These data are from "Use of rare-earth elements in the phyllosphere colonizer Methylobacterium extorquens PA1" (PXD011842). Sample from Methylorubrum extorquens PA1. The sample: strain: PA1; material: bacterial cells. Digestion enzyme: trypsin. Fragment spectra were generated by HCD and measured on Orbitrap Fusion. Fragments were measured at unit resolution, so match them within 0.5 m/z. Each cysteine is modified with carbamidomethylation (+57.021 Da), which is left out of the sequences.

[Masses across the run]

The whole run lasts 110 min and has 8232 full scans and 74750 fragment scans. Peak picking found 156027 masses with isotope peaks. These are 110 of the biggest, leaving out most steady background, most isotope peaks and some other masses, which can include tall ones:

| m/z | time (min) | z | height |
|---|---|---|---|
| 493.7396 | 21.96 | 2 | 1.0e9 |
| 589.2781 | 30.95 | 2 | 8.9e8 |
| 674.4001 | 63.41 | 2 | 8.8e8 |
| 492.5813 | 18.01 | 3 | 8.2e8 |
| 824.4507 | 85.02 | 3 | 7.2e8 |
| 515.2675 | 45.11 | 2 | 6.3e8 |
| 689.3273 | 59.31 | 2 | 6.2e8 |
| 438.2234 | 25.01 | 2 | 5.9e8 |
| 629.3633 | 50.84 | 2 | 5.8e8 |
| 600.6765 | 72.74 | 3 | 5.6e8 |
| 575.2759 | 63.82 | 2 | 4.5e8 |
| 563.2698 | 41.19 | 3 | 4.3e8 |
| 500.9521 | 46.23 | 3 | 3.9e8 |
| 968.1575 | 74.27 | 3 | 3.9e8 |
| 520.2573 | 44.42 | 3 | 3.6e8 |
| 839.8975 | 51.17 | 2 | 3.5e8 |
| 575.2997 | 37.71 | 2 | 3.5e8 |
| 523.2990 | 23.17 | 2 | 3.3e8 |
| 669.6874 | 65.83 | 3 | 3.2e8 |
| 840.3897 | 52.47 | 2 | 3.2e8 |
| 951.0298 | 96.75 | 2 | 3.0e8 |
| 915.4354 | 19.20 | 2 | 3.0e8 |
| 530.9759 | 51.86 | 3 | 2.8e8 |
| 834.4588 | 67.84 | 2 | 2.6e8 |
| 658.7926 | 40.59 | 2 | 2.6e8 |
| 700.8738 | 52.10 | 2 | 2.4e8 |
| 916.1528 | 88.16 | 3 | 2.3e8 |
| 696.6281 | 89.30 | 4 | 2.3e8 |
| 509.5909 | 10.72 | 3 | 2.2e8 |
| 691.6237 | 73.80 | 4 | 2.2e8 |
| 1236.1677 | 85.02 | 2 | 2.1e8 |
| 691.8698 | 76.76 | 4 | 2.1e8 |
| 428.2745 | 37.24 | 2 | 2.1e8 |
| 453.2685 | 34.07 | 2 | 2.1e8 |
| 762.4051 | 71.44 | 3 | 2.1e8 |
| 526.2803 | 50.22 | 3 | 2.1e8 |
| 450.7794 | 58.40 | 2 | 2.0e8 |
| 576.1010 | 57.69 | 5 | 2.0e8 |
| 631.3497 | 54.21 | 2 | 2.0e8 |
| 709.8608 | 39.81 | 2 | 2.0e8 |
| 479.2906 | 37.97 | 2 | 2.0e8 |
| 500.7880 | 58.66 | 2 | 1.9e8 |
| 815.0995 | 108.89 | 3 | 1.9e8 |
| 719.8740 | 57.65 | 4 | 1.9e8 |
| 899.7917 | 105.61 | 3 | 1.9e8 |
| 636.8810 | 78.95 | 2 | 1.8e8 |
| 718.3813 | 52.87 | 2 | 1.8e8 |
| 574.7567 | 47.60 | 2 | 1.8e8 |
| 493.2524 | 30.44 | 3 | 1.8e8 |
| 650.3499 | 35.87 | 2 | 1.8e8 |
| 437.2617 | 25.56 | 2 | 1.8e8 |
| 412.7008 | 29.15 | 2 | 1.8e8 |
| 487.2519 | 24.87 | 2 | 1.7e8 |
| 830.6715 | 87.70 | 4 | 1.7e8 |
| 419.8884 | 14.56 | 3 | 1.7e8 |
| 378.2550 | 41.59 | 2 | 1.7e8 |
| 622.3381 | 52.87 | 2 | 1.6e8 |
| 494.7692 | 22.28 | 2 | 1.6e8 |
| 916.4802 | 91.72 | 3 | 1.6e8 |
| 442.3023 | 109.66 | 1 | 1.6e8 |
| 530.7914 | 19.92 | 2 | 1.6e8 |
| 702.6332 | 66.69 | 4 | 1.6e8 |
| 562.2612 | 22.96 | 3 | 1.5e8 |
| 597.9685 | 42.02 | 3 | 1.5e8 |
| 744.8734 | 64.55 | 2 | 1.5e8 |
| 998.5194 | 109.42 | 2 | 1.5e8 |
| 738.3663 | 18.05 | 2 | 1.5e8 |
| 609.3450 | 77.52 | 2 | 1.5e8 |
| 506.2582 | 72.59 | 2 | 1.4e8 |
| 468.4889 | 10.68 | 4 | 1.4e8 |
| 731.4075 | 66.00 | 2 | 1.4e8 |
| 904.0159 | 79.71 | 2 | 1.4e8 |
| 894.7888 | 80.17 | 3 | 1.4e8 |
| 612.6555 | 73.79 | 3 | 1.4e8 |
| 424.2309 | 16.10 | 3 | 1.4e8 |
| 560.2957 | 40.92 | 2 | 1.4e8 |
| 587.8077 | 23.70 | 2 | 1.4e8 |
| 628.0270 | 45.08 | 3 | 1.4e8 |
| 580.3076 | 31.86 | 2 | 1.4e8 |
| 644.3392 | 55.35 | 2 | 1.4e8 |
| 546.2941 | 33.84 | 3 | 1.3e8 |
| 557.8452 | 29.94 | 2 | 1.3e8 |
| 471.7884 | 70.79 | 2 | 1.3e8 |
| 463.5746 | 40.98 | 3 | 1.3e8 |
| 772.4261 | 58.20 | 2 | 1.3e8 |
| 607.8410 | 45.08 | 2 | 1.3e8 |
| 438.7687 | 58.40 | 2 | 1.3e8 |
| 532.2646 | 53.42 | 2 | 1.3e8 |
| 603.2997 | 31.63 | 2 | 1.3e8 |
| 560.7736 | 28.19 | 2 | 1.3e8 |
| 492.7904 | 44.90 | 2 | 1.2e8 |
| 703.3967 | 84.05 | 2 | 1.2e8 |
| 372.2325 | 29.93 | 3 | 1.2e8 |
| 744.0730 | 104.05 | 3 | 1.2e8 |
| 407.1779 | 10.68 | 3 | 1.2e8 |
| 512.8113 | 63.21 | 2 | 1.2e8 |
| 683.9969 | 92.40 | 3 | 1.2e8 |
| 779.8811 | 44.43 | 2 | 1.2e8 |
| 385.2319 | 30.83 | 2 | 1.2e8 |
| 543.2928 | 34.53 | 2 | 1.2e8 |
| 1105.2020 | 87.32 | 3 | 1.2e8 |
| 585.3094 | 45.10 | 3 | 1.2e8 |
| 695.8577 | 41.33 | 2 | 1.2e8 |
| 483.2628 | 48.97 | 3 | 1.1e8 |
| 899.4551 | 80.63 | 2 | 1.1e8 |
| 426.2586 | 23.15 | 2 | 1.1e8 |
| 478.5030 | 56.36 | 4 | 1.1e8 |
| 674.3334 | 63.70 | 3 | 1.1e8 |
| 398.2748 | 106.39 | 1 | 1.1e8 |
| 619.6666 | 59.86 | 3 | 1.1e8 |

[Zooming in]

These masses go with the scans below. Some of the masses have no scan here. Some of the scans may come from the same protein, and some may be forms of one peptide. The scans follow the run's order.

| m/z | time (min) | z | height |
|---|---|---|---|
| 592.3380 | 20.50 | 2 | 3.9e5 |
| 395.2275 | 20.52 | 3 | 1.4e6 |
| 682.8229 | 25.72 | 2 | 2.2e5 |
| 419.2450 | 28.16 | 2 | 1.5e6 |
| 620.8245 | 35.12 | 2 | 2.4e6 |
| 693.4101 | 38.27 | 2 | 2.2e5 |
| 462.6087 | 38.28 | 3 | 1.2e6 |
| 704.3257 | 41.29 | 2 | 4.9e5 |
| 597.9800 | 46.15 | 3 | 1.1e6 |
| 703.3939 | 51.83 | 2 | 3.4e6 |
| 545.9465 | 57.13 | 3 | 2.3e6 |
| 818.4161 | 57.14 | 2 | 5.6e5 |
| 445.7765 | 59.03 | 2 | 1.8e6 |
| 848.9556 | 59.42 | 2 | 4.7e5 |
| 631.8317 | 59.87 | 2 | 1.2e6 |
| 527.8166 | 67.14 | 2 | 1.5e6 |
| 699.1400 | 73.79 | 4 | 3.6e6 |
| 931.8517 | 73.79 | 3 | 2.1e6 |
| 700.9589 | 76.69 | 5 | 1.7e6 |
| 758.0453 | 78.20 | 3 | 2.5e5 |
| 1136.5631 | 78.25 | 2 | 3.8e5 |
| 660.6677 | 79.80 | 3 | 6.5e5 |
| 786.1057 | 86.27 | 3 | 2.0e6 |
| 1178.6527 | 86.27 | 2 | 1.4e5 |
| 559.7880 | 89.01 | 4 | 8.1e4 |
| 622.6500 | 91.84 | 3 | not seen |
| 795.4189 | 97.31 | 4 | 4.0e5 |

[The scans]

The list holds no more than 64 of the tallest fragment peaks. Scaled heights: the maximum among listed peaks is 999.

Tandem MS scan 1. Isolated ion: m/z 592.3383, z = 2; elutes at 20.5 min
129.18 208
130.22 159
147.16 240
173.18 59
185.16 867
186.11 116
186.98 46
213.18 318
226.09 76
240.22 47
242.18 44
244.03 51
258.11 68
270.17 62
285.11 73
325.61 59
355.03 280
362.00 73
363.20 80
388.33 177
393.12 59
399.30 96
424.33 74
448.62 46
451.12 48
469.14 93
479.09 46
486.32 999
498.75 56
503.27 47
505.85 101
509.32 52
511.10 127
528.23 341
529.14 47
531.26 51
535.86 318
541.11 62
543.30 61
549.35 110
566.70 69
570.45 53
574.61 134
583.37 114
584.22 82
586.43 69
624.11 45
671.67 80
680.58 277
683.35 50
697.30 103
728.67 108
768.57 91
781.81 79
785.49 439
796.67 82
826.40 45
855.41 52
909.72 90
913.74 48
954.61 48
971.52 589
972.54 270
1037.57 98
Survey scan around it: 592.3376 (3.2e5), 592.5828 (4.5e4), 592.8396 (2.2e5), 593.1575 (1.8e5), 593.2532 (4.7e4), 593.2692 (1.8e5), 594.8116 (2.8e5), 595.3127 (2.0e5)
What each peak is:
m/z 147.16: y_1
m/z 388.33: y_3
m/z 503.27: y_4
m/z 728.67: y_6
m/z 785.49: y_7
m/z 971.52: y_9
m/z 535.86: y_10²⁺
m/z 213.18: b_2
m/z 270.17: b_3
m/z 399.30: b_4
m/z 1037.57: b_10
m/z 129.18: y_1-H2O
m/z 258.11: y_2-NH3
m/z 954.61: y_9-NH3
m/z 185.16: a_2
m/z 242.18: a_3
m/z 486.32: y_9²⁺ or y_4-NH3
m/z 583.37: p-H2O²⁺
m/z 972.54: y_9 iso1
Interpretation: LVGEGPKDLQK
Reliability: 99%
Source protein: Phosphoglycerate mutase (TK0001_0671, A0A2N9AIZ5, Methylorubrum extorquens)

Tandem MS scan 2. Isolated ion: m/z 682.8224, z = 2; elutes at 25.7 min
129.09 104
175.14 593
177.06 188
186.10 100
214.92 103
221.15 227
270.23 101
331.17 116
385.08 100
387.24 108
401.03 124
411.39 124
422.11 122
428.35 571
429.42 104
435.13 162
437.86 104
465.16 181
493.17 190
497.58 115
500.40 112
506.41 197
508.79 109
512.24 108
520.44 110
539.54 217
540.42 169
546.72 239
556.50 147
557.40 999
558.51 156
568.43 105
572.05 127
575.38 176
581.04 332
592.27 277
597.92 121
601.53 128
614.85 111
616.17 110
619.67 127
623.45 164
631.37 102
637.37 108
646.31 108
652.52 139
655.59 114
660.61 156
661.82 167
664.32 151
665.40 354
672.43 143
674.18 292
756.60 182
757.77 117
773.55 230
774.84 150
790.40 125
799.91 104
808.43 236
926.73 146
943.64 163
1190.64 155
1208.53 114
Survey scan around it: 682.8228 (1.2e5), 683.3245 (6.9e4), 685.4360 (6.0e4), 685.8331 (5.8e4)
What each peak is:
m/z 175.14: y_1
m/z 331.17: y_2
m/z 428.35: y_3
m/z 557.40: y_4
m/z 672.43: y_5
m/z 773.55: y_6
m/z 387.24: y_6²⁺
m/z 943.64: y_8
m/z 581.04: y_10²⁺
m/z 422.11: b_4
m/z 493.17: b_5
m/z 592.27: b_6
m/z 808.43: b_8
m/z 1190.64: b_11
m/z 411.39: y_3-NH3
m/z 790.40: b_8-H2O
m/z 177.06: a_2
m/z 665.40: a_7
m/z 674.18: p-H2O²⁺
m/z 429.42: y_3 iso1
m/z 558.51: y_4 iso1
Interpretation: GFGCAVTDEPRR
Reliability: 99%
Source protein: Class I SAM-dependent methyltransferase (KEC54_12840, A0AAX3WL78, Methylorubrum extorquens)

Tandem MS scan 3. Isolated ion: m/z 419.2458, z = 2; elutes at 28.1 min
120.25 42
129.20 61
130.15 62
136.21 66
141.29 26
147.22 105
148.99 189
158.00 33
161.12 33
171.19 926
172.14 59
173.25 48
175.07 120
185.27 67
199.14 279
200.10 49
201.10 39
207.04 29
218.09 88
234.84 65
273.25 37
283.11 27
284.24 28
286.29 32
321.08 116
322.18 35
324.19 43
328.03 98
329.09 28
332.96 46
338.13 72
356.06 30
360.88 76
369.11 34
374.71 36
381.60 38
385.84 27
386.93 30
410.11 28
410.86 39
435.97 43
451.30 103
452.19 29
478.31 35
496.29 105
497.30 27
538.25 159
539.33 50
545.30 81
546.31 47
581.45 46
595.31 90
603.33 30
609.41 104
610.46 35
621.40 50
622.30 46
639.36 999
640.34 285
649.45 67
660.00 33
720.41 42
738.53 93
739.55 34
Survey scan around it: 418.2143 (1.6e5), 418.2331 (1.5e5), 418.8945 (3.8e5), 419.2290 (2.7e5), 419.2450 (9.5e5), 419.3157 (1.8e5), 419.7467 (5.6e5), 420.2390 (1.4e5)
What each peak is:
m/z 175.07: y_1
m/z 338.13: y_2
m/z 451.30: y_3
m/z 538.25: y_4
m/z 639.36: y_5
m/z 738.53: y_6
m/z 199.14: b_2
m/z 321.08: y_2-NH3
m/z 621.40: y_5-H2O
m/z 720.41: y_6-H2O
m/z 369.11: b_4-H2O
m/z 171.19: a_2
m/z 452.19: y_3 iso1
m/z 539.33: y_4 iso1
m/z 640.34: y_5 iso1
m/z 739.55: y_6 iso1
Interpretation: VVTSIYR
Reliability: 99%
Source protein: Glycosyl transferase family 2 (TK0001_4407, A0A2N9AUK9, Methylorubrum extorquens)

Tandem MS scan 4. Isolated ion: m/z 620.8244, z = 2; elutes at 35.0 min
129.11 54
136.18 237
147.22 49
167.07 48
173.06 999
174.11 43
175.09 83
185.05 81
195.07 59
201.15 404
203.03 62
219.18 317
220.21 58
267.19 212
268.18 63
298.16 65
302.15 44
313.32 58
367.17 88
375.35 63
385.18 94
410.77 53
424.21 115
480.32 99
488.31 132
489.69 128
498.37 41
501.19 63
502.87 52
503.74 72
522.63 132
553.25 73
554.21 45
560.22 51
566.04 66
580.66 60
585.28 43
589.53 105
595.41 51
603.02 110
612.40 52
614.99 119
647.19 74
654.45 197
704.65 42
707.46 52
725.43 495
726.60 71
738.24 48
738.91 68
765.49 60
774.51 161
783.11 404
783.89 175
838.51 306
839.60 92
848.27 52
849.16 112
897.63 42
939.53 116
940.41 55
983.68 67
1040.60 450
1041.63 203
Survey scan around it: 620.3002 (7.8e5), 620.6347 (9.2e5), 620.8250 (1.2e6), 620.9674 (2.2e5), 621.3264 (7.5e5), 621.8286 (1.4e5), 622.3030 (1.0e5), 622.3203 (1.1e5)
What each peak is:
m/z 147.22: y_1
m/z 367.17: y_3
m/z 424.21: y_4
m/z 553.25: y_5
m/z 654.45: y_6
m/z 725.43: y_7
m/z 838.51: y_8
m/z 939.53: y_9
m/z 1040.60: y_10
m/z 201.15: b_2
m/z 302.15: b_3
m/z 129.11: y_1-H2O
m/z 707.46: y_7-H2O
m/z 385.18: b_4-H2O
m/z 498.37: b_5-H2O
m/z 173.06: a_2
m/z 375.35: a_4
m/z 488.31: a_5
m/z 136.18: Y immonium
m/z 726.60: y_7 iso1
m/z 839.60: y_8 iso1
m/z 940.41: y_9 iso1
m/z 1041.63: y_10 iso1
Interpretation: TVTTLATEGGYK
Reliability: 99%
Source protein: Class I SAM-dependent methyltransferase (KEC54_12840, A0AAX3WL78, Methylorubrum extorquens)

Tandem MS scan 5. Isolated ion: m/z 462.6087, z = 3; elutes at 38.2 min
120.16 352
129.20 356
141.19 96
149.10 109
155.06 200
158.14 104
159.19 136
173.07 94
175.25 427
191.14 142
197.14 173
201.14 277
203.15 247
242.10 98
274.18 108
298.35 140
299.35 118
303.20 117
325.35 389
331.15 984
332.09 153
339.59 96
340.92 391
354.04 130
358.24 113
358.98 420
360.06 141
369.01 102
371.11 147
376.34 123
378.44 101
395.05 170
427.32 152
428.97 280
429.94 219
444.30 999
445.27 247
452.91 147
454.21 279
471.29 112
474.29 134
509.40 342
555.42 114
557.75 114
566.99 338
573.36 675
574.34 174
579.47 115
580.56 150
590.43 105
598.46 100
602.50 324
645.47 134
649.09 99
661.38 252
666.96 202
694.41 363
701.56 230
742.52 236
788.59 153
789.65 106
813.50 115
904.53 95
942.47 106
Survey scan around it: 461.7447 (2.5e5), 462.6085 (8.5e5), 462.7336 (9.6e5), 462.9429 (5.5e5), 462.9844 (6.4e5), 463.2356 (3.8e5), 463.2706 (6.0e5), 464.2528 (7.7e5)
What each peak is:
m/z 175.25: y_1
m/z 331.15: y_2
m/z 742.52: y_6
m/z 813.50: y_7
m/z 573.36: b_6
m/z 158.14: y_1-NH3
m/z 427.32: b_4-H2O or y_3-H2O
m/z 445.27: y_3 or b_4
m/z 471.29: y_9²⁺ or b_10²⁺
m/z 574.34: b_6 iso1
Interpretation: IPPHAGAVVVNRR
Reliability: 85%
Source protein: Glycosyl transferase family 2 (TK0001_4407, A0A2N9AUK9, Methylorubrum extorquens)

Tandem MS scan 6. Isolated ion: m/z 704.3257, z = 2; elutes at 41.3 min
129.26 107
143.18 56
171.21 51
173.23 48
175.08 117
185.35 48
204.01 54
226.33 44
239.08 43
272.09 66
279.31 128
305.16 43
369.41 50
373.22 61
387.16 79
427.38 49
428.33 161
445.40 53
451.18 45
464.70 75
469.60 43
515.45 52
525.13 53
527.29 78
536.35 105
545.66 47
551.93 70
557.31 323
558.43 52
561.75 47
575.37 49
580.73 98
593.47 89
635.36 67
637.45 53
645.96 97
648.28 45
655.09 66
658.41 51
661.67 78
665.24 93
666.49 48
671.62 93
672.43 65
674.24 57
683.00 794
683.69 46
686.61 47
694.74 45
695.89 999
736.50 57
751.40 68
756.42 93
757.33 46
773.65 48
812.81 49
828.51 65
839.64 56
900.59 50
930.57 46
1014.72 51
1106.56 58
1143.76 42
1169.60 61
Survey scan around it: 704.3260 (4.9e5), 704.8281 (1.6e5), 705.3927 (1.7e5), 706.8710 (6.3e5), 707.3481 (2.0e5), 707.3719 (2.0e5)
Relative to scan 2, the neutral mass is about 43.01 Da heavier. Shared peaks include scan 2's y_1, y_3, y_4 and y_10²⁺. Moved by the same mass: scan 2's b_5 to 536.35, b_6 to 635.36.
What each peak is:
m/z 175.08: y_1
m/z 428.33: y_3
m/z 557.31: y_4
m/z 580.73: y_10²⁺
m/z 305.16: b_3
m/z 536.35: b_5
m/z 635.36: b_6
m/z 736.50: b_7
m/z 756.42: y_6-NH3
m/z 558.43: y_4 iso1
m/z 757.33: y_6-NH3 iso1
Interpretation: [+43.0058]-GFGCAVTDEPRR
Reliability: 90%
Source protein: Class I SAM-dependent methyltransferase (KEC54_12840, A0AAX3WL78, Methylorubrum extorquens)

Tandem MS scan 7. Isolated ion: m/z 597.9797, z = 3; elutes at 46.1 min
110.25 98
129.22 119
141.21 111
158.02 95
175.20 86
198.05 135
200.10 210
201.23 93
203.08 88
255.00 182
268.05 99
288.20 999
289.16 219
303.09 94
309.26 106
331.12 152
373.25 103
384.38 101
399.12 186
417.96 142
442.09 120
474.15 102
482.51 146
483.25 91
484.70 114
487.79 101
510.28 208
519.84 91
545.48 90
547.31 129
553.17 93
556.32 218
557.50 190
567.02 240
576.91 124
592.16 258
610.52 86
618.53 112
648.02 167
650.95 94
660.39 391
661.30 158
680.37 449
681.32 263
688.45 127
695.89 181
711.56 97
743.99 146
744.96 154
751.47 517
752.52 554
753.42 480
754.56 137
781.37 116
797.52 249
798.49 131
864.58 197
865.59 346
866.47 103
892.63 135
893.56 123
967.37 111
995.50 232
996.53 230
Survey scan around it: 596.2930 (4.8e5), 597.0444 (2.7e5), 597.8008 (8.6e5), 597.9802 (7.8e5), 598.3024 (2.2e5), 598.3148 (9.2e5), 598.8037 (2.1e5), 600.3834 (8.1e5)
What each peak is:
m/z 175.20: y_1
m/z 288.20: y_2
m/z 660.39: y_5
m/z 797.52: y_6
m/z 556.32: b_5
m/z 781.37: b_8
m/z 442.09: b_9²⁺
m/z 995.50: b_10
m/z 567.02: b_11²⁺
m/z 129.22: a_1
m/z 752.52: y_14-H2O²⁺ or b_14²⁺
m/z 592.16: p-H2O³⁺
m/z 110.25: H immonium
m/z 661.30: y_5 iso1
m/z 798.49: y_6 iso1
Interpretation: RNVGEPGATLHWADLR
Reliability: 99%
Source protein: Class I SAM-dependent methyltransferase (KEC54_12840, A0AAX3WL78, Methylorubrum extorquens)

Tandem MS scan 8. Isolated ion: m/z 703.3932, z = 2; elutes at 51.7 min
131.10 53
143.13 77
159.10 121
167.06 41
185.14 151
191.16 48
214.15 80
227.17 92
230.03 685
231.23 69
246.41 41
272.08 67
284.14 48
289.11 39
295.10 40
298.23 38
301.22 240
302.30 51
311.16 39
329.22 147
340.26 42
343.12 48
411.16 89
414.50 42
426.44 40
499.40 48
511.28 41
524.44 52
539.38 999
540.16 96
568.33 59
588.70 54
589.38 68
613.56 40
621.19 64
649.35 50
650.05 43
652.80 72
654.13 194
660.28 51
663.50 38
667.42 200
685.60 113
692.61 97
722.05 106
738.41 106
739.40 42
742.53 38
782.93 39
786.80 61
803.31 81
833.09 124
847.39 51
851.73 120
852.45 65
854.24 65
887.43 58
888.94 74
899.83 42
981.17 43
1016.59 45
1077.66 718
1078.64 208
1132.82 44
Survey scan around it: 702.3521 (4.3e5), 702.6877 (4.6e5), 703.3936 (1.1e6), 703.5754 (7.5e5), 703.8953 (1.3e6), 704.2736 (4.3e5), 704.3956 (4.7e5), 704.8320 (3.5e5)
What each peak is:
m/z 272.08: y_2
m/z 343.12: y_3
m/z 539.38: y_5
m/z 667.42: y_6
m/z 738.41: y_7
m/z 851.73: y_8
m/z 1077.66: y_10
m/z 159.10: b_2
m/z 230.03: b_3
m/z 329.22: b_4
m/z 739.40: b_8
m/z 649.35: y_6-H2O
m/z 311.16: b_4-H2O
m/z 131.10: a_2
m/z 301.22: a_4
m/z 1078.64: y_10 iso1
Interpretation: SAAVPELAQPVAPR
Reliability: 99%
Source protein: Glycosyl transferase family 2 (TK0001_4407, A0A2N9AUK9, Methylorubrum extorquens)

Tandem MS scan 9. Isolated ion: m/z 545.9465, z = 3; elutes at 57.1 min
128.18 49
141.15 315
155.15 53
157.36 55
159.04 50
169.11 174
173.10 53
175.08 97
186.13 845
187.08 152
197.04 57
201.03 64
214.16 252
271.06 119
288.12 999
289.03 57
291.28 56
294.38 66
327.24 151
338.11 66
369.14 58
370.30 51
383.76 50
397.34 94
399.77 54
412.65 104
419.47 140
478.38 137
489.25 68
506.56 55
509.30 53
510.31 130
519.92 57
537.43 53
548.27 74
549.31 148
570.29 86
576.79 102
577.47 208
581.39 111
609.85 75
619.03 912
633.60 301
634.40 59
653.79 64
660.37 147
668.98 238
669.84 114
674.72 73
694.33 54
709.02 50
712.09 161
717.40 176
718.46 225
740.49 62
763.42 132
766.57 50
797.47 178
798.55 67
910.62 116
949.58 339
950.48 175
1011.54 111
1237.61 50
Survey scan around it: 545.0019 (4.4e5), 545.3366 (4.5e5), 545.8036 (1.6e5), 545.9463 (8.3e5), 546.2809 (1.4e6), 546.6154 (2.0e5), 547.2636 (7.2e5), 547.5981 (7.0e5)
Relative to scan 7, this peptide measures about 156.10 Da lighter. Shared peaks include scan 7's y_1, y_2, y_5 and y_6.
What each peak is:
m/z 175.08: y_1
m/z 288.12: y_2
m/z 660.37: y_5
m/z 797.47: y_6
m/z 910.62: y_7
m/z 1011.54: y_8
m/z 506.56: y_8²⁺
m/z 338.11: y_8³⁺
m/z 570.29: y_10²⁺
m/z 619.03: y_11²⁺
m/z 712.09: y_13²⁺
m/z 214.16: b_2
m/z 271.06: b_3
m/z 609.85: y_11-H2O²⁺
m/z 197.04: b_2-NH3
m/z 186.13: a_2
m/z 159.04: W immonium
m/z 798.55: y_6 iso1
Interpretation: NVGEPGATLHWADLR
Reliability: 99%
Source protein: Class I SAM-dependent methyltransferase (KEC54_12840, A0AAX3WL78, Methylorubrum extorquens)

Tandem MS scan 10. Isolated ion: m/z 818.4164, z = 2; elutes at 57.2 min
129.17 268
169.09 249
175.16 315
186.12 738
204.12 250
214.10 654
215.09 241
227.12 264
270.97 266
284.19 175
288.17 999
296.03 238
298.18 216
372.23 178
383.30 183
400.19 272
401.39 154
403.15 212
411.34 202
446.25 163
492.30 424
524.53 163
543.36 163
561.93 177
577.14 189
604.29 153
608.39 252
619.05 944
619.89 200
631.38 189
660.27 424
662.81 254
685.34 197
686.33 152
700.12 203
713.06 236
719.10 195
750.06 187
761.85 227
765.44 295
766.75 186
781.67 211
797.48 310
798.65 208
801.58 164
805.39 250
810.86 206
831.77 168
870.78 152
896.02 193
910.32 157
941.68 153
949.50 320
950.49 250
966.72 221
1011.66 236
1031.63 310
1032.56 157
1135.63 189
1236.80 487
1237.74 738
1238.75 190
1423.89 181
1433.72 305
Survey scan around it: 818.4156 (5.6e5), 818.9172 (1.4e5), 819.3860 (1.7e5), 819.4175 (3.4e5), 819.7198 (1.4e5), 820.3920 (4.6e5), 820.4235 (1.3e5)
Same neutral mass as scan 9, at another charge and at about the same time. Shared peaks include that scan's b_3, y_1, y_2, y_5, y_6, y_7, y_8 and y_11²⁺.
What each peak is:
m/z 175.16: y_1
m/z 288.17: y_2
m/z 403.15: y_3
m/z 660.27: y_5
m/z 797.48: y_6
m/z 910.32: y_7
m/z 1011.66: y_8
m/z 1236.80: y_11
m/z 619.05: y_11²⁺
m/z 214.10: b_2
m/z 270.97: b_3
m/z 400.19: b_4
m/z 383.30: b_4-NH3
m/z 186.12: a_2
m/z 372.23: a_4
m/z 608.39: b_7-NH3 or b_12-H2O²⁺
Interpretation: NVGEPGATLHWADLR
Reliability: 99%
Source protein: Class I SAM-dependent methyltransferase (KEC54_12840, A0AAX3WL78, Methylorubrum extorquens)

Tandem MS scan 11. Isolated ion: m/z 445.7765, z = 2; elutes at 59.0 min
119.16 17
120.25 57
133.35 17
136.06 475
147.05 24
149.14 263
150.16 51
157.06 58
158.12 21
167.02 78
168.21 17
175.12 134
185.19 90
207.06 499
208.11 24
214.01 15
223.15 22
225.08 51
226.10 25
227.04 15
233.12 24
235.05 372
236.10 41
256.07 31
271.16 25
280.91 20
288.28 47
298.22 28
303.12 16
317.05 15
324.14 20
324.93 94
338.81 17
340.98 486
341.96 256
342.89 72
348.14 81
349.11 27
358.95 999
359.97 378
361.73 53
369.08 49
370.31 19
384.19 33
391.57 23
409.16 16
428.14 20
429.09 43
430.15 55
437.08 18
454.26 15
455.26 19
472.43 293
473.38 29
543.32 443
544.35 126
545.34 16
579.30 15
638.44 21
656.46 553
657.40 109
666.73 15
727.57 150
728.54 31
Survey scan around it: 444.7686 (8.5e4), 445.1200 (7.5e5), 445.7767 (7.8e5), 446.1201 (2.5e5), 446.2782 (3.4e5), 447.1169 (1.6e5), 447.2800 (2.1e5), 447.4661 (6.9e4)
What each peak is:
m/z 175.12: y_1
m/z 288.28: y_2
m/z 472.43: y_4
m/z 543.32: y_5
m/z 656.46: y_6
m/z 727.57: y_7
m/z 235.05: b_2
m/z 348.14: b_3
m/z 157.06: y_1-H2O
m/z 271.16: y_2-NH3
m/z 638.44: y_6-H2O
m/z 207.06: a_2
m/z 473.38: y_4 iso1
m/z 544.35: y_5 iso1
m/z 657.40: y_6 iso1
m/z 728.54: y_7 iso1
Interpretation: YALALAIR
Reliability: 99%
Source protein: Class I SAM-dependent methyltransferase (KEC54_12840, A0AAX3WL78, Methylorubrum extorquens)

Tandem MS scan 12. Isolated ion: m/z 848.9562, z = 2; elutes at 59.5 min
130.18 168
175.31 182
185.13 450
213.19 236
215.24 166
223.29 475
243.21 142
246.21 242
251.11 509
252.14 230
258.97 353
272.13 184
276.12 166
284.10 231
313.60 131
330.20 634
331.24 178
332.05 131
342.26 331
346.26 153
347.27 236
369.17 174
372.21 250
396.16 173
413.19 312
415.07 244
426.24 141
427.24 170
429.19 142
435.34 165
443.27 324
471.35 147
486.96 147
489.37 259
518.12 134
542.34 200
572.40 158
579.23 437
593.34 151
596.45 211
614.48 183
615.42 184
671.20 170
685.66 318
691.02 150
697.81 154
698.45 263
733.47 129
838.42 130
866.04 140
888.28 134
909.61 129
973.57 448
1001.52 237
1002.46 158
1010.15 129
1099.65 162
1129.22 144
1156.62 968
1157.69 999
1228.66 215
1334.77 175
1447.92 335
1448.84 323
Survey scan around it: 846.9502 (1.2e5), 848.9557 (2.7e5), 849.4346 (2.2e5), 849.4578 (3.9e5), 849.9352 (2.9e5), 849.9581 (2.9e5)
What each peak is:
m/z 175.31: y_1
m/z 246.21: y_2
m/z 614.48: y_6
m/z 685.66: y_7
m/z 1099.65: y_11
m/z 251.11: b_2
m/z 435.34: b_4
m/z 691.02: b_13²⁺
m/z 429.19: y_4-NH3
m/z 596.45: y_6-H2O
m/z 346.26: b_3-H2O
m/z 223.29: a_2
Interpretation: HLLAYVESVAPAEAAR
Reliability: 99%
Source protein: a variant or close relative of Glycosyl transferase family 2 (TK0001_4407, A0A2N9AUK9, Methylorubrum extorquens)

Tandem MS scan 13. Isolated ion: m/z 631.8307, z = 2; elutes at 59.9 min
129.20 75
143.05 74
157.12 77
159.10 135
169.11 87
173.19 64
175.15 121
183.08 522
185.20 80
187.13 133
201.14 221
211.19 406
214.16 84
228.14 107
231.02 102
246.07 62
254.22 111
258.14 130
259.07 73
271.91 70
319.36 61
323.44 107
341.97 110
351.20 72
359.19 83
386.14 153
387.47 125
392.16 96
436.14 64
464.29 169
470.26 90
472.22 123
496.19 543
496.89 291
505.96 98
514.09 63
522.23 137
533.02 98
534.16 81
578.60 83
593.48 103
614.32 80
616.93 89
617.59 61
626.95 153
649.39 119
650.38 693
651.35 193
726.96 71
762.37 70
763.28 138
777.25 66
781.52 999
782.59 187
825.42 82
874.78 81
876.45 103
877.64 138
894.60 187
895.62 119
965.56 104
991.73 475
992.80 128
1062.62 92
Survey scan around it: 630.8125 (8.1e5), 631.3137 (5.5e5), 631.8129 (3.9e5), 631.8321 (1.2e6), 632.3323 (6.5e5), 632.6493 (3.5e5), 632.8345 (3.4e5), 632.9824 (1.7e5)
What each peak is:
m/z 175.15: y_1
m/z 246.07: y_2
m/z 359.19: y_3
m/z 522.23: y_4
m/z 593.48: y_5
m/z 650.38: y_6
m/z 781.52: y_7
m/z 894.60: y_8
m/z 991.73: y_9
m/z 496.19: y_9²⁺
m/z 1062.62: y_10
m/z 201.14: b_2
m/z 157.12: y_1-H2O
m/z 228.14: y_2-H2O
m/z 183.08: b_2-H2O
m/z 254.22: b_3-H2O
m/z 351.20: b_4-H2O
m/z 464.29: b_5-H2O
m/z 173.19: a_2
m/z 651.35: y_6 iso1
m/z 782.59: y_7 iso1
m/z 895.62: y_8 iso1
m/z 992.80: y_9 iso1
Interpretation: EAAPLMGAYIAR
Reliability: 50%
Lower-ranked matches: EAAPLMGAYLAR (50%)
Leucine and isoleucine cannot be told apart here.
Source protein: Phosphoglycerate mutase (TK0001_0671, A0A2N9AIZ5, Methylorubrum extorquens)

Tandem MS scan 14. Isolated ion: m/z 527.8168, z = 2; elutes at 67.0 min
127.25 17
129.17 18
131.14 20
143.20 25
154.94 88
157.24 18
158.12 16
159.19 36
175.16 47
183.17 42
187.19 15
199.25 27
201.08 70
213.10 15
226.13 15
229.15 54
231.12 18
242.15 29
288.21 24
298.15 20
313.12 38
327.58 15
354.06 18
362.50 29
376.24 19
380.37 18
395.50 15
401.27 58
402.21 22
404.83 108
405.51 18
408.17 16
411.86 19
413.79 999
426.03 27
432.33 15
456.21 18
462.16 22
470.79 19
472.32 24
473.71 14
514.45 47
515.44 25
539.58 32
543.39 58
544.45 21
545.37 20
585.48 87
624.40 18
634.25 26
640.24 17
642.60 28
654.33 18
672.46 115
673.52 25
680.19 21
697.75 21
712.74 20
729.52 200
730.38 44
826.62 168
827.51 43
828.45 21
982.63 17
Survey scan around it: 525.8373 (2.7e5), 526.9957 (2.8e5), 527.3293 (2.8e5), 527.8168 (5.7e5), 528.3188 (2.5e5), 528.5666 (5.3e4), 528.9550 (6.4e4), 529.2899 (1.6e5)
What each peak is:
m/z 175.16: y_1
m/z 288.21: y_2
m/z 401.27: y_3
m/z 514.45: y_4
m/z 585.48: y_5
m/z 672.46: y_6
m/z 729.52: y_7
m/z 826.62: y_8
m/z 413.79: y_8²⁺
m/z 229.15: b_2
m/z 404.83: y_8-H2O²⁺
m/z 201.08: a_2
m/z 402.21: y_3 iso1
m/z 673.52: y_6 iso1
m/z 730.38: y_7 iso1
m/z 827.51: y_8 iso1
Interpretation: LDPGSALLLR
Reliability: 99%
Source protein: Class I SAM-dependent methyltransferase (KEC54_12840, A0AAX3WL78, Methylorubrum extorquens)

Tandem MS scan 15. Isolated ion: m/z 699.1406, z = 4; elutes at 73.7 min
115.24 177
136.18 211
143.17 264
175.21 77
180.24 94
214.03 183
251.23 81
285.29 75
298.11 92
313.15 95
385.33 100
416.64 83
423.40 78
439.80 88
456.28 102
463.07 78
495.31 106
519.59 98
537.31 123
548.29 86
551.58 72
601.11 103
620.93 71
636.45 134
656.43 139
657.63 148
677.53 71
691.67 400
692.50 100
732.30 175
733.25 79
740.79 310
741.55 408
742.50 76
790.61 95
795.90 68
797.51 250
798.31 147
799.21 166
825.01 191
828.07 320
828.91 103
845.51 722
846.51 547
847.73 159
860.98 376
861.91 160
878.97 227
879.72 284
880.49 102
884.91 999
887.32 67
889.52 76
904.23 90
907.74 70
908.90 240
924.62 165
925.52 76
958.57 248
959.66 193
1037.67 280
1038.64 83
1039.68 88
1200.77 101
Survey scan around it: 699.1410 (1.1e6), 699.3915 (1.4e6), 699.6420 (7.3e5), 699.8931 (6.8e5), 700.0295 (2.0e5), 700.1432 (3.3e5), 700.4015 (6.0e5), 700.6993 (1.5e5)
What each peak is:
m/z 175.21: y_1
m/z 385.33: y_3
m/z 456.28: y_4
m/z 845.51: y_7
m/z 423.40: y_7²⁺
m/z 958.57: y_8
m/z 691.67: y_12²⁺
m/z 740.79: y_13²⁺
m/z 797.51: y_14²⁺
m/z 828.07: y_22³⁺
m/z 860.98: y_23³⁺
m/z 884.91: y_24³⁺
m/z 143.17: b_2
m/z 313.15: b_4
m/z 924.62: b_10
m/z 463.07: b_10²⁺
m/z 1037.67: b_11
m/z 519.59: b_11²⁺
m/z 1200.77: b_12
m/z 601.11: b_12²⁺
m/z 657.63: b_13²⁺
m/z 285.29: a_4
m/z 214.03: b_3 or b_5²⁺
m/z 136.18: Y immonium
m/z 925.52: b_10 iso1
m/z 959.66: y_8 iso1
m/z 1038.64: b_11 iso1
Interpretation: AAAVLRPSGTLYLVANTHLPYEAPLR
Reliability: 99%
Source protein: Class I SAM-dependent methyltransferase (KEC54_12840, A0AAX3WL78, Methylorubrum extorquens)

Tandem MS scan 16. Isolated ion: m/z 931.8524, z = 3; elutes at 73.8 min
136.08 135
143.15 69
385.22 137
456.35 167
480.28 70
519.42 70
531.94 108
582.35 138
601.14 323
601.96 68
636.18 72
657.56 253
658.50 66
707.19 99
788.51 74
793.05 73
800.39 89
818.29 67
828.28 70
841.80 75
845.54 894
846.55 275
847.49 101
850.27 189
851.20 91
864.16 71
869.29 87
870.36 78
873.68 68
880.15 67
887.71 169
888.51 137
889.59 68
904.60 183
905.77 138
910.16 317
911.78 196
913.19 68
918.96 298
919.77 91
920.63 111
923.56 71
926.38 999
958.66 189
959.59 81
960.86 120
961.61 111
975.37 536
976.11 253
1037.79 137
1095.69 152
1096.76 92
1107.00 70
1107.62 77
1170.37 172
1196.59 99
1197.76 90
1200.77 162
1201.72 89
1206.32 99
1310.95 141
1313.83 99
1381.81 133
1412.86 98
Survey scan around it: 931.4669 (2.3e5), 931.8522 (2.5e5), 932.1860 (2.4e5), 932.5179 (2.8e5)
The same neutral mass as scan 15, at another charge and at about the same time. Recurring here: that scan's b_11²⁺, b_12, b_12²⁺, b_13²⁺, y_3, y_4, y_7 and y_8.
What each peak is:
m/z 385.22: y_3
m/z 456.35: y_4
m/z 845.54: y_7
m/z 958.66: y_8
m/z 1095.69: y_9
m/z 1381.81: y_12
m/z 1107.00: y_20²⁺
m/z 143.15: b_2
m/z 582.35: b_6
m/z 1037.79: b_11
m/z 519.42: b_11²⁺
m/z 1200.77: b_12
m/z 601.14: b_12²⁺
m/z 1313.83: b_13
m/z 657.56: b_13²⁺
m/z 1412.86: b_14
m/z 707.19: b_14²⁺
m/z 850.27: b_17²⁺
m/z 918.96: b_18²⁺
m/z 975.37: b_19²⁺
m/z 788.51: y_14-H2O²⁺
m/z 136.08: Y immonium
m/z 846.55: y_7 iso1
m/z 959.59: y_8 iso1
m/z 1096.76: y_9 iso1
m/z 1201.72: b_12 iso1
Interpretation: AAAVLRPSGTLYLVANTHLPYEAPLR
Reliability: 99%
Source protein: Class I SAM-dependent methyltransferase (KEC54_12840, A0AAX3WL78, Methylorubrum extorquens)

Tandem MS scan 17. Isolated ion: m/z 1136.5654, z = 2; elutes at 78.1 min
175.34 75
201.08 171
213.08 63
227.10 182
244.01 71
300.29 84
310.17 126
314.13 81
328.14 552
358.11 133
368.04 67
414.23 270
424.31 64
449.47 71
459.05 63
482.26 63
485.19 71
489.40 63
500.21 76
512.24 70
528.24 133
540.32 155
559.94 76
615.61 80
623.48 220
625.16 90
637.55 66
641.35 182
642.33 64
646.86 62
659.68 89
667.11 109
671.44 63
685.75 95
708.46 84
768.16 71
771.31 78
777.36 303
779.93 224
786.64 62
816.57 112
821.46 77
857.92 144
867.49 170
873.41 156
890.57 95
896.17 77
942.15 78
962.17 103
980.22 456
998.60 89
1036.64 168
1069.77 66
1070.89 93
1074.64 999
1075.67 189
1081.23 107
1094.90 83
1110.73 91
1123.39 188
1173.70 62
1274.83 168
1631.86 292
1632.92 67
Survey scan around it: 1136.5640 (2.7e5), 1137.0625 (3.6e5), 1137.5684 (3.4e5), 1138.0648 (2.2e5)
What each peak is:
m/z 175.34: y_1
m/z 414.23: y_4
m/z 485.19: y_5
m/z 777.36: y_7
m/z 890.57: y_8
m/z 1074.64: y_10
m/z 1173.70: y_11
m/z 1274.83: y_12
m/z 768.16: y_14²⁺
m/z 1631.86: y_15
m/z 816.57: y_15²⁺
m/z 980.22: y_18²⁺
m/z 1036.64: y_19²⁺
m/z 201.08: b_2
m/z 314.13: b_3
m/z 540.32: b_5
m/z 641.35: b_6
m/z 998.60: b_9
m/z 300.29: y_3-NH3
m/z 873.41: y_8-NH3
m/z 857.92: y_16-H2O²⁺
m/z 623.48: b_6-H2O
m/z 512.24: a_5
m/z 642.33: b_6 iso1
m/z 1075.67: y_10 iso1
m/z 1632.92: y_15 iso1
Interpretation: AELPETPMETVPSIYEAPAAR
Reliability: 99%
Source protein: Phosphoglycerate mutase (TK0001_0671, A0A2N9AIZ5, Methylorubrum extorquens)

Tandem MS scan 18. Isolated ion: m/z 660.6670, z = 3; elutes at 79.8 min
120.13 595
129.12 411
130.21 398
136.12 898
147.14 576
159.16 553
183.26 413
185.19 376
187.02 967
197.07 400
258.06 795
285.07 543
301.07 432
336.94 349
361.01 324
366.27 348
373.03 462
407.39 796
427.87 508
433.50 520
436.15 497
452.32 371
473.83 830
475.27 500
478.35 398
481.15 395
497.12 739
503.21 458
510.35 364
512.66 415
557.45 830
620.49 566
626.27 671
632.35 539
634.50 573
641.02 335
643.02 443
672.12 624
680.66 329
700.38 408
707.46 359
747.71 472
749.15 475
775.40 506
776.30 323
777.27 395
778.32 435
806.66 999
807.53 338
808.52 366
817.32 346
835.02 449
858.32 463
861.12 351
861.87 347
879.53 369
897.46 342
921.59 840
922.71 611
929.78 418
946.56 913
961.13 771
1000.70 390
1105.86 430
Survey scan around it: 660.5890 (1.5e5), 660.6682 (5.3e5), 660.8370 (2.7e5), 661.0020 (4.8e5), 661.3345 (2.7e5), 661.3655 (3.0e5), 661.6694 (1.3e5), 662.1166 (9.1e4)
What each peak is:
m/z 147.14: y_1
m/z 407.39: y_3
m/z 478.35: y_4
m/z 620.49: y_6
m/z 806.66: y_8
m/z 921.59: y_9
m/z 775.40: b_6
m/z 946.56: b_8
m/z 861.12: b_16²⁺
m/z 120.13: F immonium
m/z 136.12: Y immonium
m/z 776.30: b_6 iso1
m/z 807.53: y_8 iso1
m/z 922.71: y_9 iso1
Interpretation: HFVIYDNGLDGEAAAFLK
Reliability: 99%
Source protein: Glycosyl transferase family 2 (TK0001_4407, A0A2N9AUK9, Methylorubrum extorquens)

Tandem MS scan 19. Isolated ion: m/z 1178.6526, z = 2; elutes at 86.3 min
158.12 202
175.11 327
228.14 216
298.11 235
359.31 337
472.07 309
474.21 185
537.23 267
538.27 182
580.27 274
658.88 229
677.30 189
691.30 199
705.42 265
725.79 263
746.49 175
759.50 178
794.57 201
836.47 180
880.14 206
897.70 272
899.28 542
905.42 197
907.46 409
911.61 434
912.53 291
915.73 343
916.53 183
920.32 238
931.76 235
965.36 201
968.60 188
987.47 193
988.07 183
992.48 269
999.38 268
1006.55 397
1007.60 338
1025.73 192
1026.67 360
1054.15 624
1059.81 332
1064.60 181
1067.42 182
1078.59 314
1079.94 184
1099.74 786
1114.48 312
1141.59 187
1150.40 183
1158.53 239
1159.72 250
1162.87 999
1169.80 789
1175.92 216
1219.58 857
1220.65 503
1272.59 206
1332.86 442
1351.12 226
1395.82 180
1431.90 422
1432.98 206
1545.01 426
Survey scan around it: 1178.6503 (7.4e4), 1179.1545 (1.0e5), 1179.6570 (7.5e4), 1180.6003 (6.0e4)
What each peak is:
m/z 175.11: y_1
m/z 359.31: y_3
m/z 911.61: y_9
m/z 1025.73: y_10
m/z 1162.87: y_11
m/z 1219.58: y_12
m/z 1332.86: y_13
m/z 1431.90: y_14
m/z 1545.01: y_15
m/z 880.14: y_17²⁺
m/z 915.73: y_18²⁺
m/z 1099.74: y_22²⁺
m/z 158.12: y_1-NH3
m/z 580.27: b_7-H2O
m/z 794.57: b_9-H2O
m/z 907.46: b_10-H2O
m/z 1006.55: b_11-H2O
m/z 228.14: a_3
m/z 897.70: a_10
m/z 1169.80: p-H2O²⁺
m/z 912.53: y_9 iso1
m/z 1220.65: y_12 iso1
m/z 1432.98: y_14 iso1
Interpretation: SAPAEAATLLVIGHNPGLGDLALR
Reliability: 99%
Source protein: Phosphoglycerate mutase (TK0001_0671, A0A2N9AIZ5, Methylorubrum extorquens)

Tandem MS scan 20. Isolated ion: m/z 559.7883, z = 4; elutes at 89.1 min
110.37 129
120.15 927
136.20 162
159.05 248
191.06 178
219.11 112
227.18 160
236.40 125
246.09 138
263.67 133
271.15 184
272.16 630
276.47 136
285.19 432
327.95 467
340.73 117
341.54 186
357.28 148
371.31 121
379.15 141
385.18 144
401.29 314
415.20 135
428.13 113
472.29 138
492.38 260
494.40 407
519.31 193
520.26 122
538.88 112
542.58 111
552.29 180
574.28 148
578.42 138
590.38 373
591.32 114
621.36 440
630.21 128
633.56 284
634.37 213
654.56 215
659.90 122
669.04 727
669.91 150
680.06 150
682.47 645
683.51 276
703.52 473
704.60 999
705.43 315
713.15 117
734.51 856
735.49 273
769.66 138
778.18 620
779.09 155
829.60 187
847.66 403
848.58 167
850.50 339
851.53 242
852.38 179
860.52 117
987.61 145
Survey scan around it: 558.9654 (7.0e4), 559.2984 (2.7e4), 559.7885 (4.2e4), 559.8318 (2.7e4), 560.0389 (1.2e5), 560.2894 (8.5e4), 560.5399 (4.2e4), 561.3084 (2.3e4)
What each peak is:
m/z 246.09: y_2
m/z 519.31: y_4
m/z 590.38: y_5
m/z 703.52: y_6
m/z 850.50: y_7
m/z 987.61: y_8
m/z 494.40: y_8²⁺
m/z 633.56: y_10²⁺
m/z 669.04: y_11²⁺
m/z 704.60: y_12²⁺
m/z 778.18: y_13²⁺
m/z 371.31: b_3
m/z 472.29: b_4
m/z 285.19: b_5²⁺
m/z 682.47: b_6
m/z 829.60: b_7
m/z 415.20: b_7²⁺ or y_3-NH3
m/z 120.15: F immonium
m/z 136.20: Y immonium
m/z 159.05: W immonium
m/z 591.32: y_5 iso1
m/z 683.51: b_6 iso1
Interpretation: VDRTPLFAAYDHFLASWAR
Reliability: 99%
Source protein: Glycosyl transferase family 2 (TK0001_4407, A0A2N9AUK9, Methylorubrum extorquens)

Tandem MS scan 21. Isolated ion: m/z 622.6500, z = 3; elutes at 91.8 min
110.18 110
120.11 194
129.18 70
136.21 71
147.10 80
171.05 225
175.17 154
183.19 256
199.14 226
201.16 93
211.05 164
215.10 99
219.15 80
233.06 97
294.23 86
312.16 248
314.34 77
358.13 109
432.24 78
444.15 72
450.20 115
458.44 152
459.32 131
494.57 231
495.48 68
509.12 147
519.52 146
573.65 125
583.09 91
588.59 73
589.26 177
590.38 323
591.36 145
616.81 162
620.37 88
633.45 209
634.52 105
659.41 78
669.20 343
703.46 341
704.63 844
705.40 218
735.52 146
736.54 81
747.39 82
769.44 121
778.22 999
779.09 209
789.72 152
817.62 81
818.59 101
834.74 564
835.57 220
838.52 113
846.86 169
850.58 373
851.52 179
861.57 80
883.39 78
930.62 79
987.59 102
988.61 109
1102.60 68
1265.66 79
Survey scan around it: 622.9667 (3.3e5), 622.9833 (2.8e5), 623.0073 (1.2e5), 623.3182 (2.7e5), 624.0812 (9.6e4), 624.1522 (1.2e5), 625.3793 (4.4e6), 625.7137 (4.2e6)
Against scan 20, this peptide measures about 370.20 Da lighter. Recurring here: scan 20's y_6, y_7, y_8, y_8²⁺, y_10²⁺, y_11²⁺, y_12²⁺ and y_13²⁺. Shifted by that mass: that scan's b_6 to 312.16 (b_3 here).
What each peak is:
m/z 175.17: y_1
m/z 432.24: y_3
m/z 590.38: y_5
m/z 703.46: y_6
m/z 850.58: y_7
m/z 987.59: y_8
m/z 494.57: y_8²⁺
m/z 1102.60: y_9
m/z 1265.66: y_10
m/z 633.45: y_10²⁺
m/z 669.20: y_11²⁺
m/z 704.63: y_12²⁺
m/z 778.22: y_13²⁺
m/z 834.74: y_14²⁺
m/z 883.39: y_15²⁺
m/z 589.26: y_15³⁺
m/z 199.14: b_2
m/z 312.16: b_3
m/z 509.12: b_9²⁺
m/z 846.86: b_15²⁺
m/z 294.23: b_3-H2O
m/z 616.81: p-H2O³⁺
m/z 110.18: H immonium
m/z 120.11: F immonium
m/z 136.21: Y immonium
m/z 591.36: y_5 iso1
m/z 851.52: y_7 iso1
Interpretation: TPLFAAYDHFLASWAR
Reliability: 99%
Source protein: Glycosyl transferase family 2 (TK0001_4407, A0A2N9AUK9, Methylorubrum extorquens)

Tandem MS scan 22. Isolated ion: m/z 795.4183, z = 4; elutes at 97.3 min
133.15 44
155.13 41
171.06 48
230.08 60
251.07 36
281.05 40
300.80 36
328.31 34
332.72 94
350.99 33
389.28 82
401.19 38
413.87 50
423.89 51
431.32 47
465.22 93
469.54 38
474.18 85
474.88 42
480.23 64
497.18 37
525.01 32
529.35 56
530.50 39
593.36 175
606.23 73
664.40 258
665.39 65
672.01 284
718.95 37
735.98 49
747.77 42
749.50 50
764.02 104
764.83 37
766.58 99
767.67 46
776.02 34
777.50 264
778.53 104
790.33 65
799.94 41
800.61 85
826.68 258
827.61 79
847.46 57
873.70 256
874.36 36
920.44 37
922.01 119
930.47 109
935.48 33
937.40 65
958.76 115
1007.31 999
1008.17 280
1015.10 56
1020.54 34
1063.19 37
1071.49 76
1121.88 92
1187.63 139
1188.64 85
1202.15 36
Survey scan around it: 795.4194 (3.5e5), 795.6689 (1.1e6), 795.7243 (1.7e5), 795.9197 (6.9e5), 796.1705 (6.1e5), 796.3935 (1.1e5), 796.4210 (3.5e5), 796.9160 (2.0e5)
Relative to scan 14, the neutral mass is about 2124.03 Da heavier. The peaks in common include scan 14's y_3, y_8 and y_8²⁺.
What each peak is:
m/z 401.19: y_3
m/z 826.68: y_8
m/z 413.87: y_8²⁺
m/z 799.94: y_14²⁺
m/z 873.70: y_15²⁺
m/z 930.47: y_16²⁺
m/z 958.76: y_17²⁺
m/z 1007.31: y_18²⁺
m/z 672.01: y_18³⁺
m/z 1121.88: y_20²⁺
m/z 251.07: b_2
m/z 480.23: b_4
m/z 593.36: b_5
m/z 664.40: b_6
m/z 332.72: b_6²⁺
m/z 777.50: b_7
m/z 389.28: b_7²⁺
m/z 937.40: b_8
m/z 1063.19: b_18²⁺
m/z 920.44: b_8-NH3
m/z 1020.54: b_9-H2O
m/z 749.50: a_7
m/z 665.39: b_6 iso1
m/z 778.53: b_7 iso1
m/z 827.61: y_8 iso1
Interpretation: HIDNLALCTQPGIFSWDRLDPGSALLLR
Reliability: 99%
Source protein: Class I SAM-dependent methyltransferase (KEC54_12840, A0AAX3WL78, Methylorubrum extorquens)

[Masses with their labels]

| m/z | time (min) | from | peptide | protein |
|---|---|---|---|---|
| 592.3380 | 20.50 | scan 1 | LVGEGPKDLQK | Phosphoglycerate mutase (A0A2N9AIZ5) |
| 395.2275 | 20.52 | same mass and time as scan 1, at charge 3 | LVGEGPKDLQK | Phosphoglycerate mutase (A0A2N9AIZ5) |
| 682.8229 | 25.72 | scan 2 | GFGCAVTDEPRR | Class I SAM-dependent methyltransferase (A0AAX3WL78) |
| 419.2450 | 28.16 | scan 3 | VVTSIYR | Glycosyl transferase family 2 (A0A2N9AUK9) |
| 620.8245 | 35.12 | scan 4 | TVTTLATEGGYK | Class I SAM-dependent methyltransferase (A0AAX3WL78) |
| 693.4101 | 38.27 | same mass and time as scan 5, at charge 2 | IPPHAGAVVVNRR | Glycosyl transferase family 2 (A0A2N9AUK9) |
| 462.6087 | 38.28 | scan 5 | IPPHAGAVVVNRR | Glycosyl transferase family 2 (A0A2N9AUK9) |
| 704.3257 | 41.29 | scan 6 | [+43.0058]-GFGCAVTDEPRR | Class I SAM-dependent methyltransferase (A0AAX3WL78) |
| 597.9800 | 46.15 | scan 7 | RNVGEPGATLHWADLR | Class I SAM-dependent methyltransferase (A0AAX3WL78) |
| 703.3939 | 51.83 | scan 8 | SAAVPELAQPVAPR | Glycosyl transferase family 2 (A0A2N9AUK9) |
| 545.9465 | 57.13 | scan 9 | NVGEPGATLHWADLR | Class I SAM-dependent methyltransferase (A0AAX3WL78) |
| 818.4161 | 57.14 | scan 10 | NVGEPGATLHWADLR | Class I SAM-dependent methyltransferase (A0AAX3WL78) |
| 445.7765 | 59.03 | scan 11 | YALALAIR | Class I SAM-dependent methyltransferase (A0AAX3WL78) |
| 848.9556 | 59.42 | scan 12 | HLLAYVESVAPAEAAR | a variant or close relative of Glycosyl transferase family 2 (A0A2N9AUK9) |
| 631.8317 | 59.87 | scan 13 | EAAPLMGAYIAR (I or L uncertain) | Phosphoglycerate mutase (A0A2N9AIZ5) |
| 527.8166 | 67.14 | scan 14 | LDPGSALLLR | Class I SAM-dependent methyltransferase (A0AAX3WL78) |
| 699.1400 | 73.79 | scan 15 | AAAVLRPSGTLYLVANTHLPYEAPLR | Class I SAM-dependent methyltransferase (A0AAX3WL78) |
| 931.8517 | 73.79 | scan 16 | AAAVLRPSGTLYLVANTHLPYEAPLR | Class I SAM-dependent methyltransferase (A0AAX3WL78) |
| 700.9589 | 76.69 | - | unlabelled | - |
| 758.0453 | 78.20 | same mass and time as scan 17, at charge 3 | AELPETPMETVPSIYEAPAAR | Phosphoglycerate mutase (A0A2N9AIZ5) |
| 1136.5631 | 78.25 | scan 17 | AELPETPMETVPSIYEAPAAR | Phosphoglycerate mutase (A0A2N9AIZ5) |
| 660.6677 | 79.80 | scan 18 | HFVIYDNGLDGEAAAFLK | Glycosyl transferase family 2 (A0A2N9AUK9) |
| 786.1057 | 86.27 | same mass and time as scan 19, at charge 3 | SAPAEAATLLVIGHNPGLGDLALR | Phosphoglycerate mutase (A0A2N9AIZ5) |
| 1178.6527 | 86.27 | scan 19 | SAPAEAATLLVIGHNPGLGDLALR | Phosphoglycerate mutase (A0A2N9AIZ5) |
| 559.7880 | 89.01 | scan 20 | VDRTPLFAAYDHFLASWAR | Glycosyl transferase family 2 (A0A2N9AUK9) |
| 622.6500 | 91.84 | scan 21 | TPLFAAYDHFLASWAR | Glycosyl transferase family 2 (A0A2N9AUK9) |
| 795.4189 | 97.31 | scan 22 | HIDNLALCTQPGIFSWDRLDPGSALLLR | Class I SAM-dependent methyltransferase (A0AAX3WL78) |

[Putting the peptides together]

- Scans 1, 13, 17 and 19: 4 peptides of Phosphoglycerate mutase (TK0001_0671, A0A2N9AIZ5, Methylorubrum extorquens). These scans cover residues 32-43, 68-88 and 95-129 of its 176 residues.
- Scans 2, 4, 6, 7, 9, 10, 11, 14, 15, 16 and 22: 8 peptides of Class I SAM-dependent methyltransferase (KEC54_12840, A0AAX3WL78, Methylorubrum extorquens). These scans cover residues 64-71, 98-109, 136-163, 210-225, 261-286 and 291-302 of its 308 residues.
- Scans 3, 5, 8, 12, 18, 20 and 21: 7 peptides of Glycosyl transferase family 2 (TK0001_4407, A0A2N9AUK9, Methylorubrum extorquens) or of its close relatives.